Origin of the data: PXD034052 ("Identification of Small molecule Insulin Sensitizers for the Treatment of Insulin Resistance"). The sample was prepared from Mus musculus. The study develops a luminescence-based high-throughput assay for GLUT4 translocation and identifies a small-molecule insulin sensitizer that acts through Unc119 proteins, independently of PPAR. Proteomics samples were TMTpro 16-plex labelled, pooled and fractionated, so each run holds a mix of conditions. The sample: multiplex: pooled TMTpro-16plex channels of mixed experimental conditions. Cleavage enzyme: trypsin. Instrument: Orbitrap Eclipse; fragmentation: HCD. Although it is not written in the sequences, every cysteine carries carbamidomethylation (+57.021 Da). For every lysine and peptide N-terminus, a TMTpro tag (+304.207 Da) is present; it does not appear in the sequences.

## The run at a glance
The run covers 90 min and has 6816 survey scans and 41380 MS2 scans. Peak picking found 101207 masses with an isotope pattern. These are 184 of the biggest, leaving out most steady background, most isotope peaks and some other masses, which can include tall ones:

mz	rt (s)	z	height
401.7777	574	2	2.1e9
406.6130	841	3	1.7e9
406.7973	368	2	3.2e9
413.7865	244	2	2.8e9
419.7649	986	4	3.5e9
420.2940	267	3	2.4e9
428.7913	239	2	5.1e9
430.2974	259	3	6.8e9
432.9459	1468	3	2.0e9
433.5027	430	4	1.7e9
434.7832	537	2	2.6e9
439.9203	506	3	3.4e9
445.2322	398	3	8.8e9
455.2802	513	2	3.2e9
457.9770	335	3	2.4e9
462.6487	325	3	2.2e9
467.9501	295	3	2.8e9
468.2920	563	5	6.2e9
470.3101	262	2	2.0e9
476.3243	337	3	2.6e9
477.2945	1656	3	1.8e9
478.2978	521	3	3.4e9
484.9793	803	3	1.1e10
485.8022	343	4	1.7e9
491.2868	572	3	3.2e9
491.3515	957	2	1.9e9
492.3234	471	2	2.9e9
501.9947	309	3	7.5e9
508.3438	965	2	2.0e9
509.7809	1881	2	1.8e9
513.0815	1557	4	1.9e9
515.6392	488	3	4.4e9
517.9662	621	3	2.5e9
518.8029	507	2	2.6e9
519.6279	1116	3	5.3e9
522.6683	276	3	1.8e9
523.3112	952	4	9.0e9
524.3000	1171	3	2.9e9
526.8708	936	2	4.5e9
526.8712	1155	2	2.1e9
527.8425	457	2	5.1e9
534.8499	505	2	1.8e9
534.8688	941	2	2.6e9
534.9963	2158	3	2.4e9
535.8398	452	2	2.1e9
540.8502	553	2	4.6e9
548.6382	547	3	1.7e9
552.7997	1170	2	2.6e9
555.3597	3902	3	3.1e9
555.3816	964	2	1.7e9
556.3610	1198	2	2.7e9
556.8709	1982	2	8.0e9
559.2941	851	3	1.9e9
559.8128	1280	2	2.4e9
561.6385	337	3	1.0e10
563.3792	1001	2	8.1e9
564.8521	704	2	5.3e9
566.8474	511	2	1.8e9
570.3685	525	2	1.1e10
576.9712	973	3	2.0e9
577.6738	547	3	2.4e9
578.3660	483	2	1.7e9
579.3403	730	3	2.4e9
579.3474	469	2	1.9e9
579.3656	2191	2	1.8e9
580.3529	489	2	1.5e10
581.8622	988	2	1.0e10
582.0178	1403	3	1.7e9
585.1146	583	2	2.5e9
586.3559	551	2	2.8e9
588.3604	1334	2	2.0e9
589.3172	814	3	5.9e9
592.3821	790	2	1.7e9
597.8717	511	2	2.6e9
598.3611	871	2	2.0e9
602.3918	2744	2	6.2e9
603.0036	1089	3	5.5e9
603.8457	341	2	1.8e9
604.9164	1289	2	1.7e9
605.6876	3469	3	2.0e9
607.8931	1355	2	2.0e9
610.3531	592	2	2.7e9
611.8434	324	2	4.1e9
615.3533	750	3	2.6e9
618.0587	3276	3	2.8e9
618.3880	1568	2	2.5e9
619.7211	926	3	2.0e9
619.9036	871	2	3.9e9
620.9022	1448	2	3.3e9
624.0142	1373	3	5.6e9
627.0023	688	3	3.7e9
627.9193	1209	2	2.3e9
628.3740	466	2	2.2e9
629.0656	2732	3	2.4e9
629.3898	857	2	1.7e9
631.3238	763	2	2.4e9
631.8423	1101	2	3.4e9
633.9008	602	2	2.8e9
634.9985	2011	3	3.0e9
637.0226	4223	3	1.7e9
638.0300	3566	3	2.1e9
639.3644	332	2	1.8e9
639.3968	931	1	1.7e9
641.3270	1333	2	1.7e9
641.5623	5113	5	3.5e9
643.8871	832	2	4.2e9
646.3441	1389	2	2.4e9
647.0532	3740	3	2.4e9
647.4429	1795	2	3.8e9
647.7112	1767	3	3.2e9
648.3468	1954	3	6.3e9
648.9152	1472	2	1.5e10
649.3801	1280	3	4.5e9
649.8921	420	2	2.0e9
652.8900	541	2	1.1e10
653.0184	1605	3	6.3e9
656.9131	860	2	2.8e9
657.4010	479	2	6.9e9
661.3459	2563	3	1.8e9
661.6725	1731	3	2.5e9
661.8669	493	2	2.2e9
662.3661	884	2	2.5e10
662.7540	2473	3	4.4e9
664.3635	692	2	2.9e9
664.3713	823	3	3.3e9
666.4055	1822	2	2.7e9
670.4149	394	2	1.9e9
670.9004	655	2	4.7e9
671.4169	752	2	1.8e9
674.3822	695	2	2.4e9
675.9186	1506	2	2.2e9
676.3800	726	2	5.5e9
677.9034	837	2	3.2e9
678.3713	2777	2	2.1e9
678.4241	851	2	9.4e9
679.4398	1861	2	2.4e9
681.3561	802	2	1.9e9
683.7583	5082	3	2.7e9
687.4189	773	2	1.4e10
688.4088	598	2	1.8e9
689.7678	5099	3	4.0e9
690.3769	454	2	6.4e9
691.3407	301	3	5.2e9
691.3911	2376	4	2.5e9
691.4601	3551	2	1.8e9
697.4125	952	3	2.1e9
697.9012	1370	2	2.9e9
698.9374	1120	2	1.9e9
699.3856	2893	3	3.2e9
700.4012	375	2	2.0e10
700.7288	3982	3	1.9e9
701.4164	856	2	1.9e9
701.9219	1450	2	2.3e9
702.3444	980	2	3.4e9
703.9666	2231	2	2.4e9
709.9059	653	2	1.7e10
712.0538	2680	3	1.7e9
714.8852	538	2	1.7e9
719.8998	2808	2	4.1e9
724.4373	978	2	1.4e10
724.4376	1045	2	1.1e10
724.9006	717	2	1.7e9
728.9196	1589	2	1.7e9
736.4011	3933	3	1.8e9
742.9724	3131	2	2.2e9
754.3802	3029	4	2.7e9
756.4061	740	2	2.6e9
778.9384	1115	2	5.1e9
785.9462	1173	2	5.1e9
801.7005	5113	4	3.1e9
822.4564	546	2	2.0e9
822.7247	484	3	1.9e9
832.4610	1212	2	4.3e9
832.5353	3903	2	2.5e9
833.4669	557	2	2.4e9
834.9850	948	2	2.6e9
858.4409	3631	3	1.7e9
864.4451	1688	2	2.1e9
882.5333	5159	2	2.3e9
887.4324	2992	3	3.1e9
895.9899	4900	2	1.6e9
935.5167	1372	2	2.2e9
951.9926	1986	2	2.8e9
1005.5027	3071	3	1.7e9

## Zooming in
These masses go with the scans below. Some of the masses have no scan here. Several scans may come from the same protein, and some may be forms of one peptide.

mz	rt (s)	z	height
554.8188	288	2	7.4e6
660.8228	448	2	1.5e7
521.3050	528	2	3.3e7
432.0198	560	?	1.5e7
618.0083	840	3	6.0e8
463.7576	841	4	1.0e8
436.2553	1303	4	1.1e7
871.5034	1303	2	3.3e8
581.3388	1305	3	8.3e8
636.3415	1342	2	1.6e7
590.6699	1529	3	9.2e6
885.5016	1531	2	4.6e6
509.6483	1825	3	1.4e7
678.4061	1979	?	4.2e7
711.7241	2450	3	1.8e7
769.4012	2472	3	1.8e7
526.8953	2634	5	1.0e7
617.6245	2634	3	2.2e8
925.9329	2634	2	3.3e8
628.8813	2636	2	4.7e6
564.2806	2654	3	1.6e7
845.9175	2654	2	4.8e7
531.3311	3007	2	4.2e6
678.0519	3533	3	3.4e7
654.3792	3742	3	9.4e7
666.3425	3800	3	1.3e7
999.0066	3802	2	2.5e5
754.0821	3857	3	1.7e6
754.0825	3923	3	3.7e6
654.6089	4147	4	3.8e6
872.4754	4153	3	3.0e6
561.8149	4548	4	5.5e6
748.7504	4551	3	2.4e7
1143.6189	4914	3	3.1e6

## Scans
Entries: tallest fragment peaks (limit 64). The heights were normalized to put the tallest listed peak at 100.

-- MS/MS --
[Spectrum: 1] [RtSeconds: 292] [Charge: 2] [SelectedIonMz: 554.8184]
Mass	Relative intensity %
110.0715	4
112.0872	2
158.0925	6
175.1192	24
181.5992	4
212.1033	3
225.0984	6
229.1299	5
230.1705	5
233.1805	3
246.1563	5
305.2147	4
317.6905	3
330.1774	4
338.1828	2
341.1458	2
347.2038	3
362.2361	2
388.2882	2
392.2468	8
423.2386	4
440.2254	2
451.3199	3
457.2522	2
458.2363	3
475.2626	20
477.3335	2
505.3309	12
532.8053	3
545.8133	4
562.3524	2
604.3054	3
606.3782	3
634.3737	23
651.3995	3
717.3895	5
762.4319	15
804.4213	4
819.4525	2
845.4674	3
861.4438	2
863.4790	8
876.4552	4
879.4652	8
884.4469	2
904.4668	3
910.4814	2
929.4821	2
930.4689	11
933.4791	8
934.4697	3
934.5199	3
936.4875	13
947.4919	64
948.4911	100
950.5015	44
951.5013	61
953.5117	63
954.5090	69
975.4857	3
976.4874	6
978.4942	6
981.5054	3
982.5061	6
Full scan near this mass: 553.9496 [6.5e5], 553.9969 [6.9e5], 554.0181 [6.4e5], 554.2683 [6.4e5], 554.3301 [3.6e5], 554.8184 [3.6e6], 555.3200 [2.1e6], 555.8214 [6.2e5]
Fragment matches:
- 112.0872: R-NH3 immonium
- 158.0925: y1-NH3
- 175.1192: y1
- 229.1299: y2-NH3
- 246.1563: y2
- 305.2147: tag ion
- 330.1774: y3-NH3
- 347.2038: y3
- 392.2468: b1
- 457.2522: y4-H2O
- 458.2363: y4-NH3
- 475.2626: y4
- 477.3335: a2
- 505.3309: b2
- 545.8133: p-H2O(2+)
- 604.3054: y5
- 606.3782: a3
- 634.3737: b3
- 717.3895: y6
- 762.4319: b4
- 845.4674: b5-H2O
- 863.4790: b5
- 934.5199: b6
Proposed peptide: SLEQTAR 0.99
Source protein: Translin (Tsn, Q62348)

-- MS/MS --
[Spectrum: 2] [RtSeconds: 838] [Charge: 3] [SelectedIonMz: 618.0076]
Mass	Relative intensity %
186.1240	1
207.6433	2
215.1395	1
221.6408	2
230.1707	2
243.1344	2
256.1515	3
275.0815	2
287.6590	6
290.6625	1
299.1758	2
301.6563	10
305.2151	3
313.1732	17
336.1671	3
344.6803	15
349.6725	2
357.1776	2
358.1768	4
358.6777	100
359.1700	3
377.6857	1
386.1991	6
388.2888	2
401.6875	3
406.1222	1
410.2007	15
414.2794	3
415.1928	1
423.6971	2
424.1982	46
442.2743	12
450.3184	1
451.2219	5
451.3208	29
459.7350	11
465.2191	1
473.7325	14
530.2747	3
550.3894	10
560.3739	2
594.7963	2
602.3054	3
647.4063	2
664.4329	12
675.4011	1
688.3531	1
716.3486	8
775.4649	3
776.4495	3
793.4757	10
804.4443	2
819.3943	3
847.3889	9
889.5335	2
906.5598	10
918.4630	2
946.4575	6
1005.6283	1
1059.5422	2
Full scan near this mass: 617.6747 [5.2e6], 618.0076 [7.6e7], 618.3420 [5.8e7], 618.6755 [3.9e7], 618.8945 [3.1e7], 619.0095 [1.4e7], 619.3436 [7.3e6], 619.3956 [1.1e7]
Fragment matches:
- 215.1395: int(LE-CO)
- 221.6408: b1(2+)
- 243.1344: int(LE)
- 275.0815: int(CN)
- 301.6563: b2(2+)
- 305.2151: tag ion
- 349.6725: b3-H2O(2+)
- 357.1776: int(LEN)
- 358.6777: b3(2+)
- 406.1222: int(CNM)
- 414.2794: a1
- 415.1928: b4-H2O(2+)
- 424.1982: b4(2+)
- 442.2743: b1
- 451.3208: y1
- 465.2191: b5-NH3(2+)
- 473.7325: b5(2+)
- 530.2747: b6(2+)
- 550.3894: y2
- 594.7963: b7(2+)
- 602.3054: b2
- 647.4063: y3-NH3
- 664.4329: y3
- 688.3531: a3
- 716.3486: b3
- 775.4649: y4-H2O
- 776.4495: y4-NH3
- 793.4757: y4
- 819.3943: a4
- 847.3889: b4
- 889.5335: y5-NH3
- 906.5598: y5
- 918.4630: a5
- 946.4575: b5
- 1005.6283: y6
- 1059.5422: b6
Proposed peptide: HCNMVLENVK 0.99
Source protein: Small nuclear ribonucleoprotein Sm D2 (Snrpd2, P62317)

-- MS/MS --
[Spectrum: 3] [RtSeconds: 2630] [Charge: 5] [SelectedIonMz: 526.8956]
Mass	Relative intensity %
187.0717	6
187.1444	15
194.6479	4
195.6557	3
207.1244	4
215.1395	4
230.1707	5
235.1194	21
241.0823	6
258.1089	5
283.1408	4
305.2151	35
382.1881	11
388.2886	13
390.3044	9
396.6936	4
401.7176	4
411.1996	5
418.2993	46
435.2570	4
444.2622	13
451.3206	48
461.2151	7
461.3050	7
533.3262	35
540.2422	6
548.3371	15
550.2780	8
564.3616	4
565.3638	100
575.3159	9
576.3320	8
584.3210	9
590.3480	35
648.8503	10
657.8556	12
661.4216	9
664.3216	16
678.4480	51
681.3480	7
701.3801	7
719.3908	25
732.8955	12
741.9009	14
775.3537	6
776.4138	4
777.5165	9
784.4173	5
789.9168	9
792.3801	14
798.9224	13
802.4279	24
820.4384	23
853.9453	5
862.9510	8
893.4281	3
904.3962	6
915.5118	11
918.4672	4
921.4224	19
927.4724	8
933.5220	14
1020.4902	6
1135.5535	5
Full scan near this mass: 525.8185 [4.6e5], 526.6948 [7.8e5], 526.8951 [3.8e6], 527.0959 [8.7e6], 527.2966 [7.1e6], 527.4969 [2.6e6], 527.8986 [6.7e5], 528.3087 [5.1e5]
Fragment matches:
- 187.0717: int(GE)
- 187.1444: int(TI-CO)
- 207.1244: int(PH-CO)
- 215.1395: int(TI)
- 235.1194: int(PH)
- 258.1089: int(QE)
- 283.1408: int(PAN)
- 305.2151: tag ion
- 382.1881: int(PHF)
- 390.3044: a1
- 411.1996: int(PANQ)
- 418.2993: b1
- 451.3206: y1
- 533.3262: b2
- 540.2422: int(PANQE)
- 548.3371: y2-NH3
- 550.2780: int(PHFPA)
- 565.3638: y2
- 575.3159: b8-H2O(2+)
- 584.3210: b8(2+)
- 590.3480: b3
- 648.8503: b9-H2O(2+)
- 657.8556: b9(2+)
- 661.4216: y3-NH3
- 664.3216: int(PHFPAN)
- 678.4480: y3
- 701.3801: b4-H2O
- 719.3908: b4
- 732.8955: b11-H2O(2+)
- 741.9009: b11(2+)
- 777.5165: y4
- 789.9168: b12-H2O(2+)
- 798.9224: b12(2+)
- 802.4279: b5-H2O
- 820.4384: b5
- 853.9453: b13-H2O(2+)
- 862.9510: b13(2+)
- 915.5118: b6-H2O
- 918.4672: b14-H2O(2+)
- 927.4724: b14(2+)
- 933.5220: b6
Proposed peptide: LDGETIPHFPANQEVLNK 0.99
Source protein: Adenylosuccinate synthetase isozyme 2 (Adss2, P46664)

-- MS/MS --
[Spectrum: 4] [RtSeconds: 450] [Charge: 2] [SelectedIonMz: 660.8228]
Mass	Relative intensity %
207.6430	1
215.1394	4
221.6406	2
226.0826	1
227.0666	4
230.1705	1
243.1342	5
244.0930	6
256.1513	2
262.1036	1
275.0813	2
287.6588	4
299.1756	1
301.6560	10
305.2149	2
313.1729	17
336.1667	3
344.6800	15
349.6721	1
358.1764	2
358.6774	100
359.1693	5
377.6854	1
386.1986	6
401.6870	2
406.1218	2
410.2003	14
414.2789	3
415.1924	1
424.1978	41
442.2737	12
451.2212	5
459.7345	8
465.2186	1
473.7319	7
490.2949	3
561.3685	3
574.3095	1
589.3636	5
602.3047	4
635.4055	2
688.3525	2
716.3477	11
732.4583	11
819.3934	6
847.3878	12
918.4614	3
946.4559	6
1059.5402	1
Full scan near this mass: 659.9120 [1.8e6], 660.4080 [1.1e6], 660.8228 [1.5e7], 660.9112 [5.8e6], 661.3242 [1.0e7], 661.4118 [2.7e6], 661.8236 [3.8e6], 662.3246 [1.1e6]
Against scan 2, the neutral mass is about 531.37 Da lighter. The peaks in common include scan 2's b1, b2, b3, b4, b4(2+), b5, b5(2+) and b6. Moved by the same mass: scan 2's y4 to 262.1036 (y2 here).
Fragment matches:
- 244.0930: y2-H2O
- 262.1036: y2
- 305.2149: tag ion
- 406.1218: int(CNM)
- 414.2789: a1
- 415.1924: b4-H2O(2+)
- 424.1978: b4(2+)
- 442.2737: b1
- 465.2186: b5-NH3(2+)
- 473.7319: b5(2+)
- 574.3095: a2
- 602.3047: b2
- 688.3525: a3
- 716.3477: b3
- 819.3934: a4
- 847.3878: b4
- 918.4614: a5
- 946.4559: b5
- 1059.5402: b6
Proposed peptide: HCNMVLEN 0.98
Source protein: Small nuclear ribonucleoprotein Sm D2 (Snrpd2, P62317)

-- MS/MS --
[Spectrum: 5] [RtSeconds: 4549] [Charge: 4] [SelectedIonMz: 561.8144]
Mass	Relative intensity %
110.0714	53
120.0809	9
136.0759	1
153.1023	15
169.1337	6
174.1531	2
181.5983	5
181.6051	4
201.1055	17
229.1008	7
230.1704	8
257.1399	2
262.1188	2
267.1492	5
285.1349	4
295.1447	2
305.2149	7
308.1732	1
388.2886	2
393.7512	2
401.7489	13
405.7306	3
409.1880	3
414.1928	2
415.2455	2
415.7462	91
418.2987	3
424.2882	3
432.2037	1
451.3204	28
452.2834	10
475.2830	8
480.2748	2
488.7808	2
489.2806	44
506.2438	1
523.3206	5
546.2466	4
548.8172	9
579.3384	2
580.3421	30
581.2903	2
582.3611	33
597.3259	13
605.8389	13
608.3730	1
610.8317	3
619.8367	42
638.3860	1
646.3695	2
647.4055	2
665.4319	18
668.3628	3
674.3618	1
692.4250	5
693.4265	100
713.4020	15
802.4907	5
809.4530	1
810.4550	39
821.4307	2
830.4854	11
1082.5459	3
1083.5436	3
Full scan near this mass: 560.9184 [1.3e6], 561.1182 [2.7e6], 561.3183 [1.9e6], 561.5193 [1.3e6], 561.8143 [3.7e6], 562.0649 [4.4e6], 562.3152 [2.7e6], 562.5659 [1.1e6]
Fragment matches:
- 110.0714: H immonium
- 120.0809: F immonium
- 201.1055: int(PM-CO)
- 229.1008: int(PM)
- 257.1399: int(HF-CO)
- 262.1188: int(FN)
- 267.1492: int(FF-CO)
- 285.1349: int(HF)
- 295.1447: int(FF)
- 305.2149: tag ion
- 308.1732: int(GLH)
- 405.7306: y4(2+)
- 409.1880: int(FFN)
- 415.7462: b5(2+)
- 424.2882: a1
- 432.2037: int(HFF)
- 451.3204: y1
- 452.2834: b1
- 480.2748: b6-H2O(2+)
- 489.2806: b6(2+)
- 506.2438: int(FFNP)
- 523.3206: b2
- 546.2466: int(HFFN)
- 580.3421: b3
- 582.3611: y2
- 610.8317: b8-H2O(2+)
- 619.8367: b8(2+)
- 665.4319: a4
- 668.3628: b9(2+)
- 693.4265: b4
- 713.4020: y3
- 802.4907: a5
- 810.4550: y4
- 830.4854: b5
Proposed peptide: FAGLHFFNPVPMMK 0.99
Source protein: Hydroxyacyl-coenzyme A dehydrogenase, mitochondrial (Hadh, Q61425)

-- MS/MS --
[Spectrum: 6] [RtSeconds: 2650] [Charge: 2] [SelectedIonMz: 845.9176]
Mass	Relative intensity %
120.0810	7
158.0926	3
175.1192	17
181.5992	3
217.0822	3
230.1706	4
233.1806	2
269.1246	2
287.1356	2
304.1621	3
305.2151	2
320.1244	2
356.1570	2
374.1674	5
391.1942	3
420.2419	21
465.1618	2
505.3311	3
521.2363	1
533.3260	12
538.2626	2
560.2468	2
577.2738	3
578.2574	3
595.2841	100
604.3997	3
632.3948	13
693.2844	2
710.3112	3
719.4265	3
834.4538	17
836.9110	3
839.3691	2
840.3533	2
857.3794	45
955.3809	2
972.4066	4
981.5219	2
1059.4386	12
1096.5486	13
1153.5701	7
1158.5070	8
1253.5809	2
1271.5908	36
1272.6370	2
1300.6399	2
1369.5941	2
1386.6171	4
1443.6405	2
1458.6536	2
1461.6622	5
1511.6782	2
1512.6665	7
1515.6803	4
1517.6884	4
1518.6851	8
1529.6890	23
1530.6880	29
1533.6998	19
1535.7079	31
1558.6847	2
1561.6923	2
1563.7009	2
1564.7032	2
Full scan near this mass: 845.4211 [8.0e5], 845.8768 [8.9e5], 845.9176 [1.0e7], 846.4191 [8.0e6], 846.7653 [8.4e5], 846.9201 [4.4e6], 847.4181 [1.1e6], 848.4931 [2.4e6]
Fragment matches:
- 120.0810: F immonium
- 158.0926: y1-NH3
- 175.1192: y1
- 217.0822: int(SE)
- 287.1356: y2-NH3
- 304.1621: y2
- 305.2151: tag ion
- 320.1244: int(FDG)
- 374.1674: y3-NH3
- 391.1942: y3
- 420.2419: b1
- 465.1618: int(SDFD)
- 505.3311: a2
- 521.2363: y4-NH3
- 533.3260: b2
- 538.2626: y4
- 577.2738: y5-H2O
- 578.2574: y5-NH3
- 595.2841: y5
- 604.3997: a3
- 632.3948: b3
- 693.2844: y6-NH3
- 710.3112: y6
- 719.4265: b4
- 834.4538: b5
- 836.9110: p-H2O(2+)
- 839.3691: y7-H2O
- 840.3533: y7-NH3
- 857.3794: y7
- 955.3809: y8-NH3
- 972.4066: y8
- 981.5219: b6
- 1059.4386: y9
- 1096.5486: b7
- 1153.5701: b8
- 1158.5070: y10
- 1253.5809: y11-H2O
- 1271.5908: y11
- 1272.6370: a9
- 1300.6399: b9
Proposed peptide: DLVSDFDGFSER 0.99
Source protein: Adenylosuccinate synthetase isozyme 2 (Adss2, P46664)

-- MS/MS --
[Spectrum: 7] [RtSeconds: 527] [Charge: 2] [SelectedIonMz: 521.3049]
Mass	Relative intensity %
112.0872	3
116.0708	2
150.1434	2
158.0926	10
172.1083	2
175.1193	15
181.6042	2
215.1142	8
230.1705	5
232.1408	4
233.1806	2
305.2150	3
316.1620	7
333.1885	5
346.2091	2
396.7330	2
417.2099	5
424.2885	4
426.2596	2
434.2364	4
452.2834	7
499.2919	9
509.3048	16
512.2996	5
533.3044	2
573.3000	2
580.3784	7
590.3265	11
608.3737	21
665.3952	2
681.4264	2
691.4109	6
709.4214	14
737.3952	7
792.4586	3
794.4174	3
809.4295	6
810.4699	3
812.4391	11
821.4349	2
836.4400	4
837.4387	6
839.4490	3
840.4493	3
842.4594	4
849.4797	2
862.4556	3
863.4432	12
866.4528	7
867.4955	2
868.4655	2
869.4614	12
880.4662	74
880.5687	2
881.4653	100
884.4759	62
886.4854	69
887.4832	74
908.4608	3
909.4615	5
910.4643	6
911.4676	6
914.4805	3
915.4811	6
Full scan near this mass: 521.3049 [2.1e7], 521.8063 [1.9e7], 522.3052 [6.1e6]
Fragment matches:
- 112.0872: R-NH3 immonium
- 158.0926: y1-NH3
- 175.1193: y1
- 215.1142: y2-NH3
- 232.1408: y2
- 305.2150: tag ion
- 316.1620: y3-NH3
- 333.1885: y3
- 417.2099: y4-NH3
- 424.2885: a1
- 434.2364: y4
- 452.2834: b1
- 509.3048: b2
- 512.2996: p-H2O(2+)
- 533.3044: y5
- 573.3000: y6-NH3
- 580.3784: a3
- 590.3265: y6
- 608.3737: b3
- 681.4264: a4
- 691.4109: b4-H2O
- 709.4214: b4
- 792.4586: b5-H2O
- 810.4699: b5
- 849.4797: b6-H2O
- 867.4955: b6
Proposed peptide: FGVTTGR 0.99
Source protein: Adenylosuccinate synthetase isozyme 2 (Adss2, P46664)

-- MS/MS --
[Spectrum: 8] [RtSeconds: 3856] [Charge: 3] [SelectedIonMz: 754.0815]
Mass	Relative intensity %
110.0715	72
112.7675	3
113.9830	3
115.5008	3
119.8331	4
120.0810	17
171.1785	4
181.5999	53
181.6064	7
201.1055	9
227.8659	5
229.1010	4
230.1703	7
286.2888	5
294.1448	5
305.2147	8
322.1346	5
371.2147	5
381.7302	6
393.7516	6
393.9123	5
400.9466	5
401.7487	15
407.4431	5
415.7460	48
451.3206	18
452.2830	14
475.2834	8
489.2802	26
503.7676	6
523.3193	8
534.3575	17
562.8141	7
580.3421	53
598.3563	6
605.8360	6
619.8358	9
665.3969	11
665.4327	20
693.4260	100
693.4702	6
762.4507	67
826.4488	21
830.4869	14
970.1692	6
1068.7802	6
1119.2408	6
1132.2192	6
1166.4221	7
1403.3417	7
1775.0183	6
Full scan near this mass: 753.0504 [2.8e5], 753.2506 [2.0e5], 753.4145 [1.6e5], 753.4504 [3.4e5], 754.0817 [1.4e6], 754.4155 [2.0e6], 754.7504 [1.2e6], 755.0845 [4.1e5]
Relative to scan 5, this peptide measures about 15.99 Da heavier. Shared peaks include scan 5's b2, b3, b4, b5, b5(2+), b6(2+), b8(2+) and y1. Shifted by that mass: scan 5's y2 to 598.3563, y4 to 826.4488.
Fragment matches:
- 110.0715: H immonium
- 120.0810: F immonium
- 201.1055: int(PM-CO)
- 229.1010: int(PM)
- 305.2147: tag ion
- 415.7460: b5(2+)
- 451.3206: y1
- 452.2830: b1
- 489.2802: b6(2+)
- 523.3193: b2
- 534.3575: y2-CH4SO
- 562.8141: b7(2+)
- 580.3421: b3
- 598.3563: y2
- 619.8358: b8(2+)
- 665.3969: y3-CH4SO
- 665.4327: a4
- 693.4260: b4
- 762.4507: y4-CH4SO
- 826.4488: y4
- 830.4869: b5
Proposed peptide: FAGLHFFNPVPMM(+15.99)K 0.95
Source protein: Hydroxyacyl-coenzyme A dehydrogenase, mitochondrial (Hadh, Q61425)

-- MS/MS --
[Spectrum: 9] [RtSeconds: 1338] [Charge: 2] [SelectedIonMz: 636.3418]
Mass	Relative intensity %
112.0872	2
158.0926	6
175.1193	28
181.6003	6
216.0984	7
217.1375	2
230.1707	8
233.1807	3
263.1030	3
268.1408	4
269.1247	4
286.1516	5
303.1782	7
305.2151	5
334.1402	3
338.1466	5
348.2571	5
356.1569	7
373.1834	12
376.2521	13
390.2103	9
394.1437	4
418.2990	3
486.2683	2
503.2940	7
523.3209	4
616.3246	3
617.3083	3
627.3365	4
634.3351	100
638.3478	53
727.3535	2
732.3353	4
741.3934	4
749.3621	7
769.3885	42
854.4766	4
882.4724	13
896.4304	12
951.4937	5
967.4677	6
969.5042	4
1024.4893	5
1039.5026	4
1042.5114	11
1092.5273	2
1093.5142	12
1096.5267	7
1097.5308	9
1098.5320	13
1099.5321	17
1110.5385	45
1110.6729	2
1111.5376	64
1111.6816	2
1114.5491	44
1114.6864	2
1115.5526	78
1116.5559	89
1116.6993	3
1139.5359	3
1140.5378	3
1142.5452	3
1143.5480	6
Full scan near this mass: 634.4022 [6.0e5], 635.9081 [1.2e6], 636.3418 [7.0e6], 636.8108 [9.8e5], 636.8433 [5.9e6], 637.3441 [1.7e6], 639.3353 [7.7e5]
Fragment matches:
- 112.0872: R-NH3 immonium
- 158.0926: y1-NH3
- 175.1193: y1
- 216.0984: int(SQ)
- 263.1030: int(FD)
- 286.1516: y2-NH3
- 303.1782: y2
- 305.2151: tag ion
- 348.2571: a1
- 373.1834: y3-NH3
- 376.2521: b1
- 390.2103: y3
- 394.1437: int(FDM)
- 486.2683: y4-NH3
- 503.2940: y4
- 523.3209: b2
- 616.3246: y5-H2O
- 617.3083: y5-NH3
- 627.3365: p-H2O(2+)
- 634.3351: y5
- 638.3478: b3
- 732.3353: y6-NH3
- 741.3934: a4
- 749.3621: y6
- 769.3885: b4
- 854.4766: a5
- 882.4724: b5
- 896.4304: y7
- 951.4937: b6-H2O
- 969.5042: b6
Proposed peptide: AFDMISQR 0.99
Source protein: PDZ domain-containing protein GIPC1 (Gipc1, Q9Z0G0)

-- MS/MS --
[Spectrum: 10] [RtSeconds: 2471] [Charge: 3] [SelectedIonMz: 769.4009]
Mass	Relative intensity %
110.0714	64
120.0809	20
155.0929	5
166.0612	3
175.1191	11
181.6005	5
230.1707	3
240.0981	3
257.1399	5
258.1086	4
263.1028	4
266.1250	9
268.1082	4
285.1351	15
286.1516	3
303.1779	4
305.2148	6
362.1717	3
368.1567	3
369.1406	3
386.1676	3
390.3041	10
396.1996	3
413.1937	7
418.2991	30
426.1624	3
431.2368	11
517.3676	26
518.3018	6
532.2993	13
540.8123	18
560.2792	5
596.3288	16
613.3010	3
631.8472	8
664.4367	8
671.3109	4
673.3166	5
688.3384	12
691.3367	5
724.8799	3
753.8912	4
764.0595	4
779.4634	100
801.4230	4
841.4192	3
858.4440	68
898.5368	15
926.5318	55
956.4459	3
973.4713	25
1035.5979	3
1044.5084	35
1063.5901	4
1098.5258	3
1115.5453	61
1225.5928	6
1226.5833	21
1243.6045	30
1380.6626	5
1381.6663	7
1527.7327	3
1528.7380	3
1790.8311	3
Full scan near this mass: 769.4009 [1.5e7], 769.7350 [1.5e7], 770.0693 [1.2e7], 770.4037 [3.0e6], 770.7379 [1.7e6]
Fragment matches:
- 110.0714: H immonium
- 120.0809: F immonium
- 175.1191: y1
- 240.0981: int(QE-H2O)
- 257.1399: int(FH-CO)
- 258.1086: int(QE)
- 263.1028: int(FD)
- 266.1250: int(HQ)
- 285.1351: int(FH)
- 286.1516: y2-NH3
- 303.1779: y2
- 305.2148: tag ion
- 362.1717: int(VFD)
- 368.1567: int(QEQ-H2O)
- 386.1676: int(QEQ)
- 390.3041: a1
- 413.1937: int(FHQ)
- 418.2991: b1
- 431.2368: y3
- 517.3676: b2
- 532.2993: b6(2+)
- 560.2792: y4
- 596.3288: b7(2+)
- 613.3010: y11-H2O(2+)
- 631.8472: b8(2+)
- 664.4367: b3
- 671.3109: y5-NH3
- 688.3384: y5
- 724.8799: b10(2+)
- 779.4634: b4
- 801.4230: y6
- 841.4192: y7-NH3
- 858.4440: y7
- 898.5368: a5
- 926.5318: b5
- 956.4459: y8-NH3
- 973.4713: y8
- 1035.5979: a6
- 1044.5084: y9
- 1063.5901: b6
- 1098.5258: y10-NH3
- 1115.5453: y10
- 1225.5928: y11-H2O
- 1226.5833: y11-NH3
- 1243.6045: y11
- 1380.6626: y12
- 1381.6663: y12 isotope
- 1527.7327: y13
- 1528.7380: y13 isotope
Proposed peptide: IVFDFHQAADGIQEQQR 0.99
Source protein: Adenylosuccinate synthetase isozyme 2 (Adss2, P46664)

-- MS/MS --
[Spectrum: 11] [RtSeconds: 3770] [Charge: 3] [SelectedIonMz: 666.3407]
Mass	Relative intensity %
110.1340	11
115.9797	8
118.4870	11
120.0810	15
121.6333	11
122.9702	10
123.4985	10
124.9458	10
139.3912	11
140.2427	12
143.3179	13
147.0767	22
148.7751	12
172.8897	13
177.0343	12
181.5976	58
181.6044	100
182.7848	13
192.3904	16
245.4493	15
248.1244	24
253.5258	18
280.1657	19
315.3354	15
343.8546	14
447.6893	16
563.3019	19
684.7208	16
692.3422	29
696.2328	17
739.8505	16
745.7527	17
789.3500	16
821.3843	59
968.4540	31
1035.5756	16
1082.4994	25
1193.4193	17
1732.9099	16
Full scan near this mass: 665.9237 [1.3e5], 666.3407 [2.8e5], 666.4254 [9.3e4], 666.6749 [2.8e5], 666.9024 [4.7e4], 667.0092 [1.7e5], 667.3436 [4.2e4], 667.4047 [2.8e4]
Fragment matches:
- 120.0810: F immonium
- 147.0767: y1
- 248.1244: y2
- 563.3019: b2
- 692.3422: b3
- 821.3843: b4
- 968.4540: b5
- 1082.4994: b6
Proposed peptide: EEEEFNTGPLSVLTQ 0.99
Source protein: Small nuclear ribonucleoprotein Sm D2 (Snrpd2, P62317)

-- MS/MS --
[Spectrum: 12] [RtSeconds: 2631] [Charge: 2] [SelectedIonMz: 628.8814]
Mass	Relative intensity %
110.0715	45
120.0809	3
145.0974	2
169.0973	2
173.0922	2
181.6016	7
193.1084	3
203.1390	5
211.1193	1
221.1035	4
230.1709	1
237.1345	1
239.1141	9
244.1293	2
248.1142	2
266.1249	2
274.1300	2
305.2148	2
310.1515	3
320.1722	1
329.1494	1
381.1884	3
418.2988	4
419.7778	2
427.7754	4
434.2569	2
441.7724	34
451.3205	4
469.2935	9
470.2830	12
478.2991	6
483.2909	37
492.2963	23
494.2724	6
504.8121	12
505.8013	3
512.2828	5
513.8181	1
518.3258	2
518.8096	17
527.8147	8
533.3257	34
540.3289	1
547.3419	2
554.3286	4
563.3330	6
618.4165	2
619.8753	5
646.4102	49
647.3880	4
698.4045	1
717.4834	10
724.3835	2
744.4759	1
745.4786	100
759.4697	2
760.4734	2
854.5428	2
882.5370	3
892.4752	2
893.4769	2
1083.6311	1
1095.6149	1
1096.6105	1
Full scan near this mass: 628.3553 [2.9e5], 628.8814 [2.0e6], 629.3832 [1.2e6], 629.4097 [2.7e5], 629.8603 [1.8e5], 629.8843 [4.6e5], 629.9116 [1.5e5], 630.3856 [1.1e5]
Fragment matches:
- 110.0715: H immonium
- 145.0974: int(TA-CO)
- 173.0922: int(TA)
- 203.1390: y2
- 211.1193: int(HT-CO)
- 221.1035: int(HT-H2O)
- 237.1345: int(VH)
- 239.1141: int(HT)
- 244.1293: int(TAA)
- 305.2148: tag ion
- 310.1515: int(HTA)
- 381.1884: int(HTAA)
- 418.2988: b1
- 441.7724: b5(2+)
- 483.2909: b6-H2O(2+)
- 492.2963: b6(2+)
- 494.2724: y5-H2O
- 512.2828: y5
- 518.8096: b7-H2O(2+)
- 527.8147: b7(2+)
- 533.3257: b2
- 554.3286: b8-H2O(2+)
- 563.3330: b8(2+)
- 618.4165: a3
- 619.8753: p-H2O(2+)
- 646.4102: b3
- 717.4834: a4
- 745.4786: b4
- 854.5428: a5
- 882.5370: b5
Proposed peptide: LDLVHTAAL 0.99
Source protein: U5 small nuclear ribonucleoprotein 200 kDa helicase (Snrnp200, Q6P4T2)

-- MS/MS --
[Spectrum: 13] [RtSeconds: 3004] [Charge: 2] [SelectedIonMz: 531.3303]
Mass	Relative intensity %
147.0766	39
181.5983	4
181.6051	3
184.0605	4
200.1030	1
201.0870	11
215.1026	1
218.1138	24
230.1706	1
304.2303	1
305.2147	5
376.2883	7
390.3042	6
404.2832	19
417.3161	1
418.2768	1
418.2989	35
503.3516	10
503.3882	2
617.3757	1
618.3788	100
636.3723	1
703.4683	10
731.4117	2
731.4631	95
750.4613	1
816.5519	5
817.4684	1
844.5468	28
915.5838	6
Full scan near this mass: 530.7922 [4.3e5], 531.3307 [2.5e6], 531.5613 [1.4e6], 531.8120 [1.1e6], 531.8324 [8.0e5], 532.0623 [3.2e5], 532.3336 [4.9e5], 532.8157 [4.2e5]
Fragment matches:
- 147.0766: y1
- 200.1030: y2-H2O
- 201.0870: y2-NH3
- 215.1026: int(VD)
- 218.1138: y2
- 305.2147: tag ion
- 376.2883: a1
- 404.2832: b1
- 503.3516: b2
- 618.3788: b3
- 703.4683: a4
- 731.4631: b4
- 816.5519: a5
- 844.5468: b5
- 915.5838: b6
Proposed peptide: VVDLLAQ 0.99
Source protein: Adenylosuccinate synthetase isozyme 2 (Adss2, P46664)

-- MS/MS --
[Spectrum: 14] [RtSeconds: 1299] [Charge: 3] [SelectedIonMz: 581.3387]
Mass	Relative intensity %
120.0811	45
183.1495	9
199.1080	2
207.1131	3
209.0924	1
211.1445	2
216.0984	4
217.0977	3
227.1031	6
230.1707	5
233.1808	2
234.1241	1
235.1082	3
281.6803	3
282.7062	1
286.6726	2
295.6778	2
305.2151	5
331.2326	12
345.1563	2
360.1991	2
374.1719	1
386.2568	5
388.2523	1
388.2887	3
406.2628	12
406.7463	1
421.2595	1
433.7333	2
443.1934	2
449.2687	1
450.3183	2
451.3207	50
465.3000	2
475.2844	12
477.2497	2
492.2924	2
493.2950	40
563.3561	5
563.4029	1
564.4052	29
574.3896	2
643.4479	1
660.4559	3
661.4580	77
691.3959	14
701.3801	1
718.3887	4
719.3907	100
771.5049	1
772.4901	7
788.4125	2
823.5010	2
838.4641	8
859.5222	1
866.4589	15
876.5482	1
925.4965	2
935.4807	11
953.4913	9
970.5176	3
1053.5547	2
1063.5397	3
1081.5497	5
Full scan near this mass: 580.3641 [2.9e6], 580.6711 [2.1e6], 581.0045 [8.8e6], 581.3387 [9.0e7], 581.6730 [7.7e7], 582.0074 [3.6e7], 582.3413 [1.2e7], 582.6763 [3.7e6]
Fragment matches:
- 120.0811: F immonium
- 183.1495: int(PL-CO)
- 199.1080: int(PE-CO)
- 207.1131: int(FS-CO)
- 209.0924: int(PE-H2O)
- 211.1445: int(PL)
- 216.0984: int(SQ)
- 217.0977: int(FS-H2O)
- 227.1031: int(PE)
- 235.1082: int(FS)
- 282.7062: y2(2+)
- 305.2151: tag ion
- 331.2326: y3(2+)
- 374.1719: int(PEF)
- 406.2628: b1
- 451.3207: y1
- 465.3000: a2
- 475.2844: b2-H2O
- 493.2950: b2
- 564.4052: y2
- 643.4479: y3-H2O
- 661.4580: y3
- 691.3959: a4
- 701.3801: b4-H2O
- 719.3907: b4
- 771.5049: y4-H2O
- 772.4901: y4-NH3
- 838.4641: a5
- 859.5222: y5-NH3
- 866.4589: b5
- 876.5482: y5
- 925.4965: a6
- 935.4807: b6-H2O
- 953.4913: b6
- 1053.5547: a7
- 1063.5397: b7-H2O
- 1081.5497: b7
Proposed peptide: TSPEFSQPLK 0.99
Source protein: Thioredoxin-related transmembrane protein 1 (Tmx1, Q8VBT0)

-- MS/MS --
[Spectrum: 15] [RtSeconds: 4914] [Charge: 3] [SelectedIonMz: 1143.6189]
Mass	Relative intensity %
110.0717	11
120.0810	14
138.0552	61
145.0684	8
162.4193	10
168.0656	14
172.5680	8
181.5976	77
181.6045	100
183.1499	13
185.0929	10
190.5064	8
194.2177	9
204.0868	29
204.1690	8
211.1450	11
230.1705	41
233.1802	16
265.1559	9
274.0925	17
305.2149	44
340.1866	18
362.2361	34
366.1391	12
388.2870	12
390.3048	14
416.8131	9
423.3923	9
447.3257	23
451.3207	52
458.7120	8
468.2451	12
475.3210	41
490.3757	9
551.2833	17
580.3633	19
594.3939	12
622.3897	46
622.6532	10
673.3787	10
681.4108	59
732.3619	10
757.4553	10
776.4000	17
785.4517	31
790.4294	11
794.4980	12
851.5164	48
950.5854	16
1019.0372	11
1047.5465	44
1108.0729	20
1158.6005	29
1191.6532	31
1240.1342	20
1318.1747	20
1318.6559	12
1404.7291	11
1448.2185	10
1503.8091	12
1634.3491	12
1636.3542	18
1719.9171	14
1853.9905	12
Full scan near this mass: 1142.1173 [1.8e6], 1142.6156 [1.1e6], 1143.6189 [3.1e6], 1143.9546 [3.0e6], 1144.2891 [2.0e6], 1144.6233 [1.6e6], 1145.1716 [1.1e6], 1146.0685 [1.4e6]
Fragment matches:
- 120.0810: F immonium
- 183.1499: int(PL-CO)
- 211.1450: int(PL)
- 305.2149: tag ion
- 340.1866: int(PLE)
- 362.2361: b1
- 447.3257: a2
- 451.3207: y1
- 468.2451: int(PLEQ)
- 475.3210: b2
- 580.3633: y2
- 594.3939: a3
- 622.3897: b3
- 681.4108: y3
- 732.3619: int(PLEQTY)
- 757.4553: a4
- 776.4000: b10(2+)
- 785.4517: b4
- 794.4980: y4
- 851.5164: y5
- 950.5854: y6
- 1047.5465: b6
- 1108.0729: b16(2+)
- 1158.6005: b17(2+)
- 1191.6532: y18(2+)
- 1240.1342: b18(2+)
- 1318.1747: b20(2+)
Proposed peptide: GLFYFDNSFRPVPLEQTYVGITEK 0.99
Source protein: U5 small nuclear ribonucleoprotein 200 kDa helicase (Snrnp200, Q6P4T2)

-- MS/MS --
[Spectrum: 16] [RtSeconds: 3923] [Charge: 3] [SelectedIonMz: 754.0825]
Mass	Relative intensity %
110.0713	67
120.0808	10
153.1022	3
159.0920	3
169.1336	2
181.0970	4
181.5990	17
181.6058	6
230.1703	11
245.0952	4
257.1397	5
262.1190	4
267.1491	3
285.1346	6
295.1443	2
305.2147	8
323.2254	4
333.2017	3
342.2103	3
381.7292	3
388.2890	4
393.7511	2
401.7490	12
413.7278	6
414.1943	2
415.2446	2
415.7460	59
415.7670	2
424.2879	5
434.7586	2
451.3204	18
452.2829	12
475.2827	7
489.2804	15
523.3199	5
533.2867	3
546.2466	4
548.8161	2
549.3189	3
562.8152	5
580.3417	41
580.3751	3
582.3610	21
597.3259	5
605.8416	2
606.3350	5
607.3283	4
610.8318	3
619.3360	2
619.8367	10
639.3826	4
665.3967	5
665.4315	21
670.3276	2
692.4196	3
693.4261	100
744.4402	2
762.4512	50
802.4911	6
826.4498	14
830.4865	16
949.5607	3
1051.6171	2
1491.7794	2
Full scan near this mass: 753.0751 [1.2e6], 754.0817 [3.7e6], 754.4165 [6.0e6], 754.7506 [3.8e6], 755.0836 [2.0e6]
Same precursor as scan 8. A modification may sit on another residue here, which would move the fragments between the two sites. Shared peaks include that scan's b4, b5, b5(2+), b6(2+), b7(2+), b8(2+), y1 and y4.
Fragment matches:
- 110.0713: H immonium
- 120.0808: F immonium
- 245.0952: int(PM(+15.99))
- 257.1397: int(HF-CO)
- 262.1190: int(FN)
- 267.1491: int(FF-CO)
- 285.1346: int(HF)
- 295.1443: int(FF)
- 305.2147: tag ion
- 381.7292: y4-CH4SO(2+)
- 413.7278: y4(2+)
- 415.7460: b5(2+)
- 424.2879: a1
- 451.3204: y1
- 452.2829: b1
- 489.2804: b6(2+)
- 523.3199: b2
- 546.2466: int(HFFN)
- 562.8152: b7(2+)
- 580.3417: b3
- 582.3610: y2
- 610.8318: b8-H2O(2+)
- 619.8367: b8(2+)
- 665.3967: y3-CH4SO
- 665.4315: a4
- 693.4261: b4
- 762.4512: y4-CH4SO
- 802.4911: a5
- 826.4498: y4
- 830.4865: b5
Proposed peptide: FAGLHFFNPVPM(+15.99)MK 0.98
Source protein: Hydroxyacyl-coenzyme A dehydrogenase, mitochondrial (Hadh, Q61425)

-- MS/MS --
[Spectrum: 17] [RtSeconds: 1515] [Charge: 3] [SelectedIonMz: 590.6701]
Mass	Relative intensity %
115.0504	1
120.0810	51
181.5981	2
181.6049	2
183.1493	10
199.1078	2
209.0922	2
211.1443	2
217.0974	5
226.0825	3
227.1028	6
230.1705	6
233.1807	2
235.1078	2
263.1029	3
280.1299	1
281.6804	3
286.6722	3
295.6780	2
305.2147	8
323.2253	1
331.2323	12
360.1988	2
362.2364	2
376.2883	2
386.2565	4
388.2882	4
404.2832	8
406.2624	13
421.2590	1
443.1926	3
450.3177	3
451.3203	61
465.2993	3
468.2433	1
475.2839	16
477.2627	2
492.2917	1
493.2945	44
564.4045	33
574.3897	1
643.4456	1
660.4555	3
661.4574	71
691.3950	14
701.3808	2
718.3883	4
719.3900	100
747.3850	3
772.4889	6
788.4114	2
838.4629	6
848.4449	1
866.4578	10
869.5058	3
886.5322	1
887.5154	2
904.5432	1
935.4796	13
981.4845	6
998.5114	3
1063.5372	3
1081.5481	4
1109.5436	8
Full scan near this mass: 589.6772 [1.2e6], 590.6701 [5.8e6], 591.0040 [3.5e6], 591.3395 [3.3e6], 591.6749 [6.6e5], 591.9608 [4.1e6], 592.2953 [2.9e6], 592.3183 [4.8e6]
Against scan 14, this peptide measures about 27.99 Da heavier. Shared peaks include scan 14's b1, b2, b4, b5, y1, y2, y3 and y3(2+). Moved by the same mass: scan 14's b6 to 981.4845, b7 to 1109.5436, y5 to 904.5432.
Fragment matches:
- 120.0810: F immonium
- 183.1493: int(PL-CO)
- 199.1078: int(PE-CO)
- 209.0922: int(PE-H2O)
- 211.1443: int(PL)
- 227.1028: int(PE)
- 235.1078: int(FS(+27.99)-CO)
- 263.1029: int(FS(+27.99))
- 305.2147: tag ion
- 331.2323: y3(2+)
- 406.2624: b1
- 451.3203: y1
- 465.2993: a2
- 475.2839: b2-H2O
- 493.2945: b2
- 564.4045: y2
- 643.4456: y3-H2O
- 661.4574: y3
- 691.3950: a4
- 701.3808: b4-H2O
- 719.3900: b4
- 772.4889: y4-NH3
- 838.4629: a5
- 848.4449: b5-H2O
- 866.4578: b5
- 886.5322: y5-H2O
- 887.5154: y5-NH3
- 904.5432: y5
- 981.4845: b6
- 1081.5481: a7
- 1109.5436: b7
Proposed peptide: TSPEFS(+27.99)QPLK 0.90
Source protein: Thioredoxin-related transmembrane protein 1 (Tmx1, Q8VBT0)

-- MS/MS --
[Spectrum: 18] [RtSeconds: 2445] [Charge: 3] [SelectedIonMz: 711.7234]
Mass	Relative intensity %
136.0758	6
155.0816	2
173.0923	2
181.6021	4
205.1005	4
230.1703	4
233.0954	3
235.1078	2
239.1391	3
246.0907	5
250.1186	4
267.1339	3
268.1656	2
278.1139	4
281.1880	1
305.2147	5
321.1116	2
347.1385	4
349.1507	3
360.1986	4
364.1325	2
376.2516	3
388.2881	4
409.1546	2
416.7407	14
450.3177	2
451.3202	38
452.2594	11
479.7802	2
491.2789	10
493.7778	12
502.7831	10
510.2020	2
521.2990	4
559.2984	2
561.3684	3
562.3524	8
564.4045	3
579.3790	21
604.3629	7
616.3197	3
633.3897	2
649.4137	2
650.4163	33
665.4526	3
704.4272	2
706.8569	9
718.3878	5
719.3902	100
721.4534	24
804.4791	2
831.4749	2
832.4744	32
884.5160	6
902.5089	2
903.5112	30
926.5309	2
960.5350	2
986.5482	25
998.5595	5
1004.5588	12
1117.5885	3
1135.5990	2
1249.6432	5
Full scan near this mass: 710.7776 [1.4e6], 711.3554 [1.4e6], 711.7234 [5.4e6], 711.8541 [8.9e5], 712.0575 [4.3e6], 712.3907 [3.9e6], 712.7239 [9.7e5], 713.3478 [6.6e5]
Fragment matches:
- 136.0758: Y immonium
- 155.0816: int(AT-H2O)
- 173.0923: int(AT)
- 205.1005: int(TM-CO)
- 233.0954: int(TM)
- 235.1078: int(YA)
- 246.0907: int(MN)
- 250.1186: int(NY-CO)
- 278.1139: int(NY)
- 305.2147: tag ion
- 347.1385: int(TMN)
- 349.1507: int(NYA)
- 376.2516: b1
- 409.1546: int(MNY)
- 451.3202: y1
- 491.2789: b2
- 510.2020: int(TMNY)
- 561.3684: y2-H2O
- 562.3524: y2-NH3
- 579.3790: y2
- 604.3629: b3
- 633.3897: y3-NH3
- 650.4163: y3
- 704.4272: y4-NH3
- 719.3902: b4
- 721.4534: y4
- 804.4791: a5
- 832.4744: b5
- 884.5160: y5
- 903.5112: b6
- 986.5482: b7-H2O
- 998.5595: y6
- 1004.5588: b7
- 1117.5885: b8-H2O
- 1135.5990: b8
- 1249.6432: b9
Proposed peptide: ADLDIATMNYAAQK 0.99
Source protein: tRNA pseudouridine(38/39) synthase (Pus3, Q9JI38)

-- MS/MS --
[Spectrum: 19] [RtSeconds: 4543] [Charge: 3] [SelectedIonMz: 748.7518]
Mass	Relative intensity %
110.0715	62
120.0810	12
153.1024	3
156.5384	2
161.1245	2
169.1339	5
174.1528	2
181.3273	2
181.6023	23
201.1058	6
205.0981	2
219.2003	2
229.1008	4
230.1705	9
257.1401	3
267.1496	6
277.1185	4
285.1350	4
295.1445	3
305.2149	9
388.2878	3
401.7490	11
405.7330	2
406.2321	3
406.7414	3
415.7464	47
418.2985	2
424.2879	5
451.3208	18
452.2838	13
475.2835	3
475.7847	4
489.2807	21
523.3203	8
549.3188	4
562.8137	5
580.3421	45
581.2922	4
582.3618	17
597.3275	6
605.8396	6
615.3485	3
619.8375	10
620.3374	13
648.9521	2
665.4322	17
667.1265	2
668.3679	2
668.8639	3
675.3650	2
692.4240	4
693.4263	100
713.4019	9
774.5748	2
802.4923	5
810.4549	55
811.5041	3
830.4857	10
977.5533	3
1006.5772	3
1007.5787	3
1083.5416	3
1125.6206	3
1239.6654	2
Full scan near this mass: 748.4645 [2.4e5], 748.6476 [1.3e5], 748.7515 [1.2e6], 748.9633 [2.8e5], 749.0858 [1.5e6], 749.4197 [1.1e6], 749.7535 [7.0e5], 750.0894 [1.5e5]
Same neutral mass as scan 5, in a different charge state and at about the same time. Shared peaks include that scan's b6(2+), b8(2+), b9(2+), y1, y2, y3, y4 and y4(2+).
Fragment matches:
- 110.0715: H immonium
- 120.0810: F immonium
- 201.1058: int(PM-CO)
- 229.1008: int(PM)
- 257.1401: int(HF-CO)
- 267.1496: int(FF-CO)
- 285.1350: int(HF)
- 295.1445: int(FF)
- 305.2149: tag ion
- 405.7330: y4(2+)
- 406.7414: b5-H2O(2+)
- 415.7464: b5(2+)
- 424.2879: a1
- 451.3208: y1
- 452.2838: b1
- 489.2807: b6(2+)
- 523.3203: b2
- 562.8137: b7(2+)
- 580.3421: b3
- 582.3618: y2
- 619.8375: b8(2+)
- 620.3374: b8(2+) isotope
- 665.4322: a4
- 668.3679: b9(2+)
- 668.8639: b9(2+) isotope
- 693.4263: b4
- 713.4019: y3
- 802.4923: a5
- 810.4549: y4
- 830.4857: b5
- 977.5533: b6
- 1006.5772: y6
- 1007.5787: y6 isotope
Proposed peptide: FAGLHFFNPVPMMK 0.99
Source protein: Hydroxyacyl-coenzyme A dehydrogenase, mitochondrial (Hadh, Q61425)

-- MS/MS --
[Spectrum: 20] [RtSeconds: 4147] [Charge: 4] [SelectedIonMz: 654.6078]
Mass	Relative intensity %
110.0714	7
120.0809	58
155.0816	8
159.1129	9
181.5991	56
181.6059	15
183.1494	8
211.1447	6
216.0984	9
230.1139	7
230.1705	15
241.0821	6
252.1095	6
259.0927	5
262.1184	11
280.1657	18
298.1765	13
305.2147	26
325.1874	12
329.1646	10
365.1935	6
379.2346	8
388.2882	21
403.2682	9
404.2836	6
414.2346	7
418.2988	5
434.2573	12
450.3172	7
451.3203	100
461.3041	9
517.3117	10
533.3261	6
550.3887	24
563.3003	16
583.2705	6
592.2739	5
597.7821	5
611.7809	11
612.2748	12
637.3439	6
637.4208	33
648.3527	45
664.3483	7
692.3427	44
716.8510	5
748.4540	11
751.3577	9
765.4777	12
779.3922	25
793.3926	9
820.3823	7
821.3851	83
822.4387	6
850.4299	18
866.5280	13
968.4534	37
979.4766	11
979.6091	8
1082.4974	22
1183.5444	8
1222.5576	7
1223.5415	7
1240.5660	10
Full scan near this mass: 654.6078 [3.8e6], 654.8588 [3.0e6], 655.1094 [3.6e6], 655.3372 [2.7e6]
Relative to scan 11, this peptide measures about 618.40 Da heavier. The peaks in common include that scan's b2, b3, b4, b5 and b6. Shifted by that mass: that scan's y1 to 765.4777 (y4 here), y2 to 866.5280 (y5 here).
Fragment matches:
- 120.0809: F immonium
- 155.0816: int(GP)
- 183.1494: int(PL-CO)
- 211.1447: int(PL)
- 216.0984: int(NT)
- 230.1139: int(TQ)
- 241.0821: int(EE-H2O)
- 259.0927: int(EE)
- 262.1184: int(FN)
- 280.1657: int(PLS-H2O)
- 298.1765: int(PLS)
- 305.2147: tag ion
- 434.2573: b1
- 451.3203: y1
- 550.3887: y2
- 563.3003: b2
- 637.4208: y3
- 664.3483: a3
- 692.3427: b3
- 748.4540: y4-NH3
- 765.4777: y4
- 793.3926: a4
- 821.3851: b4
- 866.5280: y5
- 968.4534: b5
- 979.6091: y6
- 1082.4974: b6
- 1183.5444: b7
- 1222.5576: b8-H2O
- 1223.5415: b8-NH3
- 1240.5660: b8
Proposed peptide: EEEEFNTGPLSVLTQSVK 0.99
Source protein: Small nuclear ribonucleoprotein Sm D2 (Snrpd2, P62317)

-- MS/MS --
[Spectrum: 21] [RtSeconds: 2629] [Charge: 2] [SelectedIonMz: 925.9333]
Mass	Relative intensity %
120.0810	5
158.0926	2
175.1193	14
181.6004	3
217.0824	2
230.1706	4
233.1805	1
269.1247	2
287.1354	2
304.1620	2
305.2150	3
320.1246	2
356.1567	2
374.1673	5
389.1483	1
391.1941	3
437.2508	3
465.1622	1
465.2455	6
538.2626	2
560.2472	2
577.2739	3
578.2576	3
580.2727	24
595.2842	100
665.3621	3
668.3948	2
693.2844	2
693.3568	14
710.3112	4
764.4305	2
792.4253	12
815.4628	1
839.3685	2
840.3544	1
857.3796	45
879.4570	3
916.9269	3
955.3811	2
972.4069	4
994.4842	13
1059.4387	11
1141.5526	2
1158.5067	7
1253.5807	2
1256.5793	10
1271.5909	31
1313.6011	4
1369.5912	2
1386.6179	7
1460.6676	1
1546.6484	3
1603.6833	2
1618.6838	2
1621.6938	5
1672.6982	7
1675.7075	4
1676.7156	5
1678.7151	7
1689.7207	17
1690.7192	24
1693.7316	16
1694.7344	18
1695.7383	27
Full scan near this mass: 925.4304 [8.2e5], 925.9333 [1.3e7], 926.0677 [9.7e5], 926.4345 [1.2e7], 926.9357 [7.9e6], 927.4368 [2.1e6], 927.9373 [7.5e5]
Relative to scan 6, this peptide measures about 160.03 Da heavier. Shared peaks include scan 6's y4, y5, y6, y7, y8, y9, y10 and y11. Shifted by that mass: that scan's b1 to 580.2727 (b2 here), b2 to 693.3568 (b3 here), b3 to 792.4253 (b4 here), b4 to 879.4570 (b5 here), b5 to 994.4842 (b6 here).
Fragment matches:
- 120.0810: F immonium
- 158.0926: y1-NH3
- 175.1193: y1
- 217.0824: int(SE)
- 287.1354: y2-NH3
- 304.1620: y2
- 305.2150: tag ion
- 320.1246: int(FDG)
- 374.1673: y3-NH3
- 391.1941: y3
- 437.2508: a1
- 465.1622: int(SDFD)
- 465.2455: b1
- 538.2626: y4
- 577.2739: y5-H2O
- 578.2576: y5-NH3
- 580.2727: b2
- 595.2842: y5
- 665.3621: a3
- 693.2844: y6-NH3
- 693.3568: b3
- 710.3112: y6
- 764.4305: a4
- 792.4253: b4
- 839.3685: y7-H2O
- 840.3544: y7-NH3
- 857.3796: y7
- 879.4570: b5
- 916.9269: p-H2O(2+)
- 955.3811: y8-NH3
- 972.4069: y8
- 994.4842: b6
- 1059.4387: y9
- 1141.5526: b7
- 1158.5067: y10
- 1253.5807: y11-H2O
- 1256.5793: b8
- 1271.5909: y11
- 1313.6011: b9
- 1369.5912: y12-NH3
- 1386.6179: y12
- 1460.6676: b10
Proposed peptide: CDLVSDFDGFSER 0.99
Source protein: Adenylosuccinate synthetase isozyme 2 (Adss2, P46664)

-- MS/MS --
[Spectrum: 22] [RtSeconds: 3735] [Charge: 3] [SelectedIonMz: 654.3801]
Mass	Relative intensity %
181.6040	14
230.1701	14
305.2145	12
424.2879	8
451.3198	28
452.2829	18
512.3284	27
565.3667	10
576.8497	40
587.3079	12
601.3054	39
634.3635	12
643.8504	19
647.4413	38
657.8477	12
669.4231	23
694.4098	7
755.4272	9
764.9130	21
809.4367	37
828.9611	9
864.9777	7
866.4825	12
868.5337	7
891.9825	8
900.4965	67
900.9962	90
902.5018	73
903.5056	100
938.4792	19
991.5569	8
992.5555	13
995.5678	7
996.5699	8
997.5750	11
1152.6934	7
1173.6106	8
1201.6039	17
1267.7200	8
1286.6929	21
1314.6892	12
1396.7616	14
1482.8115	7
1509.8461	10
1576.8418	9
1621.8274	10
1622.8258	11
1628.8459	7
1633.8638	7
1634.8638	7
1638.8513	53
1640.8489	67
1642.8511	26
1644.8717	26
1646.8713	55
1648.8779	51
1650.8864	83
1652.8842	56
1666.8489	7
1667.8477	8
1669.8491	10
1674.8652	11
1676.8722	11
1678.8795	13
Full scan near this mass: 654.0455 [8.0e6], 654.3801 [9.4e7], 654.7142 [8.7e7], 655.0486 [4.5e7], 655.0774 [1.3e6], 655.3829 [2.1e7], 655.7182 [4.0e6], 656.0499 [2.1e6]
Fragment matches: -
Proposed peptide: unassigned

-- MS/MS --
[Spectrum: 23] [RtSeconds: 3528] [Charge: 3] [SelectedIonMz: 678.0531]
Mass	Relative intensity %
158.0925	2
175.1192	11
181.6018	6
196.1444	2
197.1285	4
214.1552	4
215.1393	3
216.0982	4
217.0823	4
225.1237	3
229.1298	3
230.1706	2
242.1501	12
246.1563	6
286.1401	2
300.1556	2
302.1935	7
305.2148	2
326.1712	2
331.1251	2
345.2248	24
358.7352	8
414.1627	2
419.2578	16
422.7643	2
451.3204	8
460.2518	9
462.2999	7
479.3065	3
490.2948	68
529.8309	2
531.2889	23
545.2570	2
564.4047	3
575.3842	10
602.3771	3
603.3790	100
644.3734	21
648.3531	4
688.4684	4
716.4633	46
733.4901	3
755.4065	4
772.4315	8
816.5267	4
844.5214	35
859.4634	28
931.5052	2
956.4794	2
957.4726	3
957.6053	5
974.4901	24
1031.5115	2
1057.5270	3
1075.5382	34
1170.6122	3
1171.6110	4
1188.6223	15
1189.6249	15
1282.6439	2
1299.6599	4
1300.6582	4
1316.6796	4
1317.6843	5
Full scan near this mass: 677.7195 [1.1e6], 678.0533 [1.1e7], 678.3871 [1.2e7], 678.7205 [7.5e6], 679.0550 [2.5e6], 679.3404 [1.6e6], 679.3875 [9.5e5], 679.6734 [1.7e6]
Fragment matches:
- 158.0925: y1-NH3
- 175.1192: y1
- 197.1285: int(LT-H2O)
- 214.1552: int(LQ-CO)
- 215.1393: int(LT)
- 216.0982: int(SQ)
- 217.0823: int(TD)
- 229.1298: y2-NH3
- 242.1501: int(LQ)
- 246.1563: y2
- 286.1401: int(ADV)
- 300.1556: int(IAD)
- 305.2148: tag ion
- 331.1251: int(DSQ)
- 345.2248: y3
- 419.2578: b1
- 460.2518: y4
- 462.2999: a2
- 490.2948: b2
- 531.2889: y5
- 575.3842: a3
- 603.3790: b3
- 644.3734: y6
- 688.4684: a4
- 716.4633: b4
- 755.4065: y7-NH3
- 772.4315: y7
- 816.5267: a5
- 844.5214: b5
- 859.4634: y8
- 956.4794: y9-H2O
- 957.4726: y9-NH3
- 957.6053: b6
- 974.4901: y9
- 1057.5270: y10-H2O
- 1075.5382: y10
- 1170.6122: y11-H2O
- 1171.6110: y11-H2O isotope
- 1188.6223: y11
- 1189.6249: y11 isotope
- 1299.6599: y12-NH3
- 1300.6582: y12-NH3 isotope
- 1316.6796: y12
- 1317.6843: y12 isotope
Proposed peptide: NALLQLTDSQIADVAR 0.99
Source protein: U5 small nuclear ribonucleoprotein 200 kDa helicase (Snrnp200, Q6P4T2)

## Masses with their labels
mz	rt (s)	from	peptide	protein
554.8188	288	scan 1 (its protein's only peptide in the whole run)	SLEQTAR	Tsn (rests on one peptide)
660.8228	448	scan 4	HCNMVLEN	Snrpd2
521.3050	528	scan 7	FGVTTGR	Adss2
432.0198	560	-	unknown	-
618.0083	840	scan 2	HCNMVLENVK	Snrpd2
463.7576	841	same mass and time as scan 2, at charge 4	HCNMVLENVK	Snrpd2
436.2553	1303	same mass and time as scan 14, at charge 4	TSPEFSQPLK	Tmx1
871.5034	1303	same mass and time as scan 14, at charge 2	TSPEFSQPLK	Tmx1
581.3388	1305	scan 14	TSPEFSQPLK	Tmx1
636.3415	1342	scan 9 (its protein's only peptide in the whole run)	AFDMISQR	Gipc1 (rests on one peptide)
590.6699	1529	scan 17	TSPEFS(+27.99)QPLK	Tmx1
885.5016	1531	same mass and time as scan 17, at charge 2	TSPEFS(+27.99)QPLK	Tmx1
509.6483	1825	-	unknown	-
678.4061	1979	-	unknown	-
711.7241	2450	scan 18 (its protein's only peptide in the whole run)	ADLDIATMNYAAQK	Pus3 (rests on one peptide)
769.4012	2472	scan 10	IVFDFHQAADGIQEQQR	Adss2
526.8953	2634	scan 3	LDGETIPHFPANQEVLNK	Adss2
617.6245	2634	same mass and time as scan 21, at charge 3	CDLVSDFDGFSER	Adss2
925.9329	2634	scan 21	CDLVSDFDGFSER	Adss2
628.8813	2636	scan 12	LDLVHTAAL	Snrnp200
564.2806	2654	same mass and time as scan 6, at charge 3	DLVSDFDGFSER	Adss2
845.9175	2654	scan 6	DLVSDFDGFSER	Adss2
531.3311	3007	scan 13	VVDLLAQ	Adss2
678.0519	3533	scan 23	NALLQLTDSQIADVAR	Snrnp200
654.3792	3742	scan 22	unknown	-
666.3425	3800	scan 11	EEEEFNTGPLSVLTQ	Snrpd2
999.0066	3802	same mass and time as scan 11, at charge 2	EEEEFNTGPLSVLTQ	Snrpd2
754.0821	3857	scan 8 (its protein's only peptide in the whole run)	FAGLHFFNPVPMM(+15.99)K	Hadh (rests on one peptide)
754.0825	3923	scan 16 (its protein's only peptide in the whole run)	FAGLHFFNPVPM(+15.99)MK	Hadh (rests on one peptide)
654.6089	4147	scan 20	EEEEFNTGPLSVLTQSVK	Snrpd2
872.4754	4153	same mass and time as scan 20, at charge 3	EEEEFNTGPLSVLTQSVK	Snrpd2
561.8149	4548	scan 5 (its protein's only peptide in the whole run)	FAGLHFFNPVPMMK	Hadh (rests on one peptide)
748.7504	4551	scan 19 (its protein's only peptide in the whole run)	FAGLHFFNPVPMMK	Hadh (rests on one peptide)
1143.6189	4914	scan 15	GLFYFDNSFRPVPLEQTYVGITEK	Snrnp200

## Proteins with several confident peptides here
- Scans 2, 4, 11 and 20: 4 peptides of Small nuclear ribonucleoprotein Sm D2 (Snrpd2, P62317). These scans cover residues 20-37 and 62-71 of its 118 residues.
- Scans 3, 6, 7, 10, 13 and 21: 6 peptides of Adenylosuccinate synthetase isozyme 2 (Adss2, P46664). These scans cover residues 46-52, 135-151, 182-194, 328-334 and 380-397 of its 456 residues.
- Scans 12, 15 and 23: 3 peptides of U5 small nuclear ribonucleoprotein 200 kDa helicase (Snrnp200, Q6P4T2). These scans cover residues 672-695, 954-962 and 1994-2009 of its 2136 residues.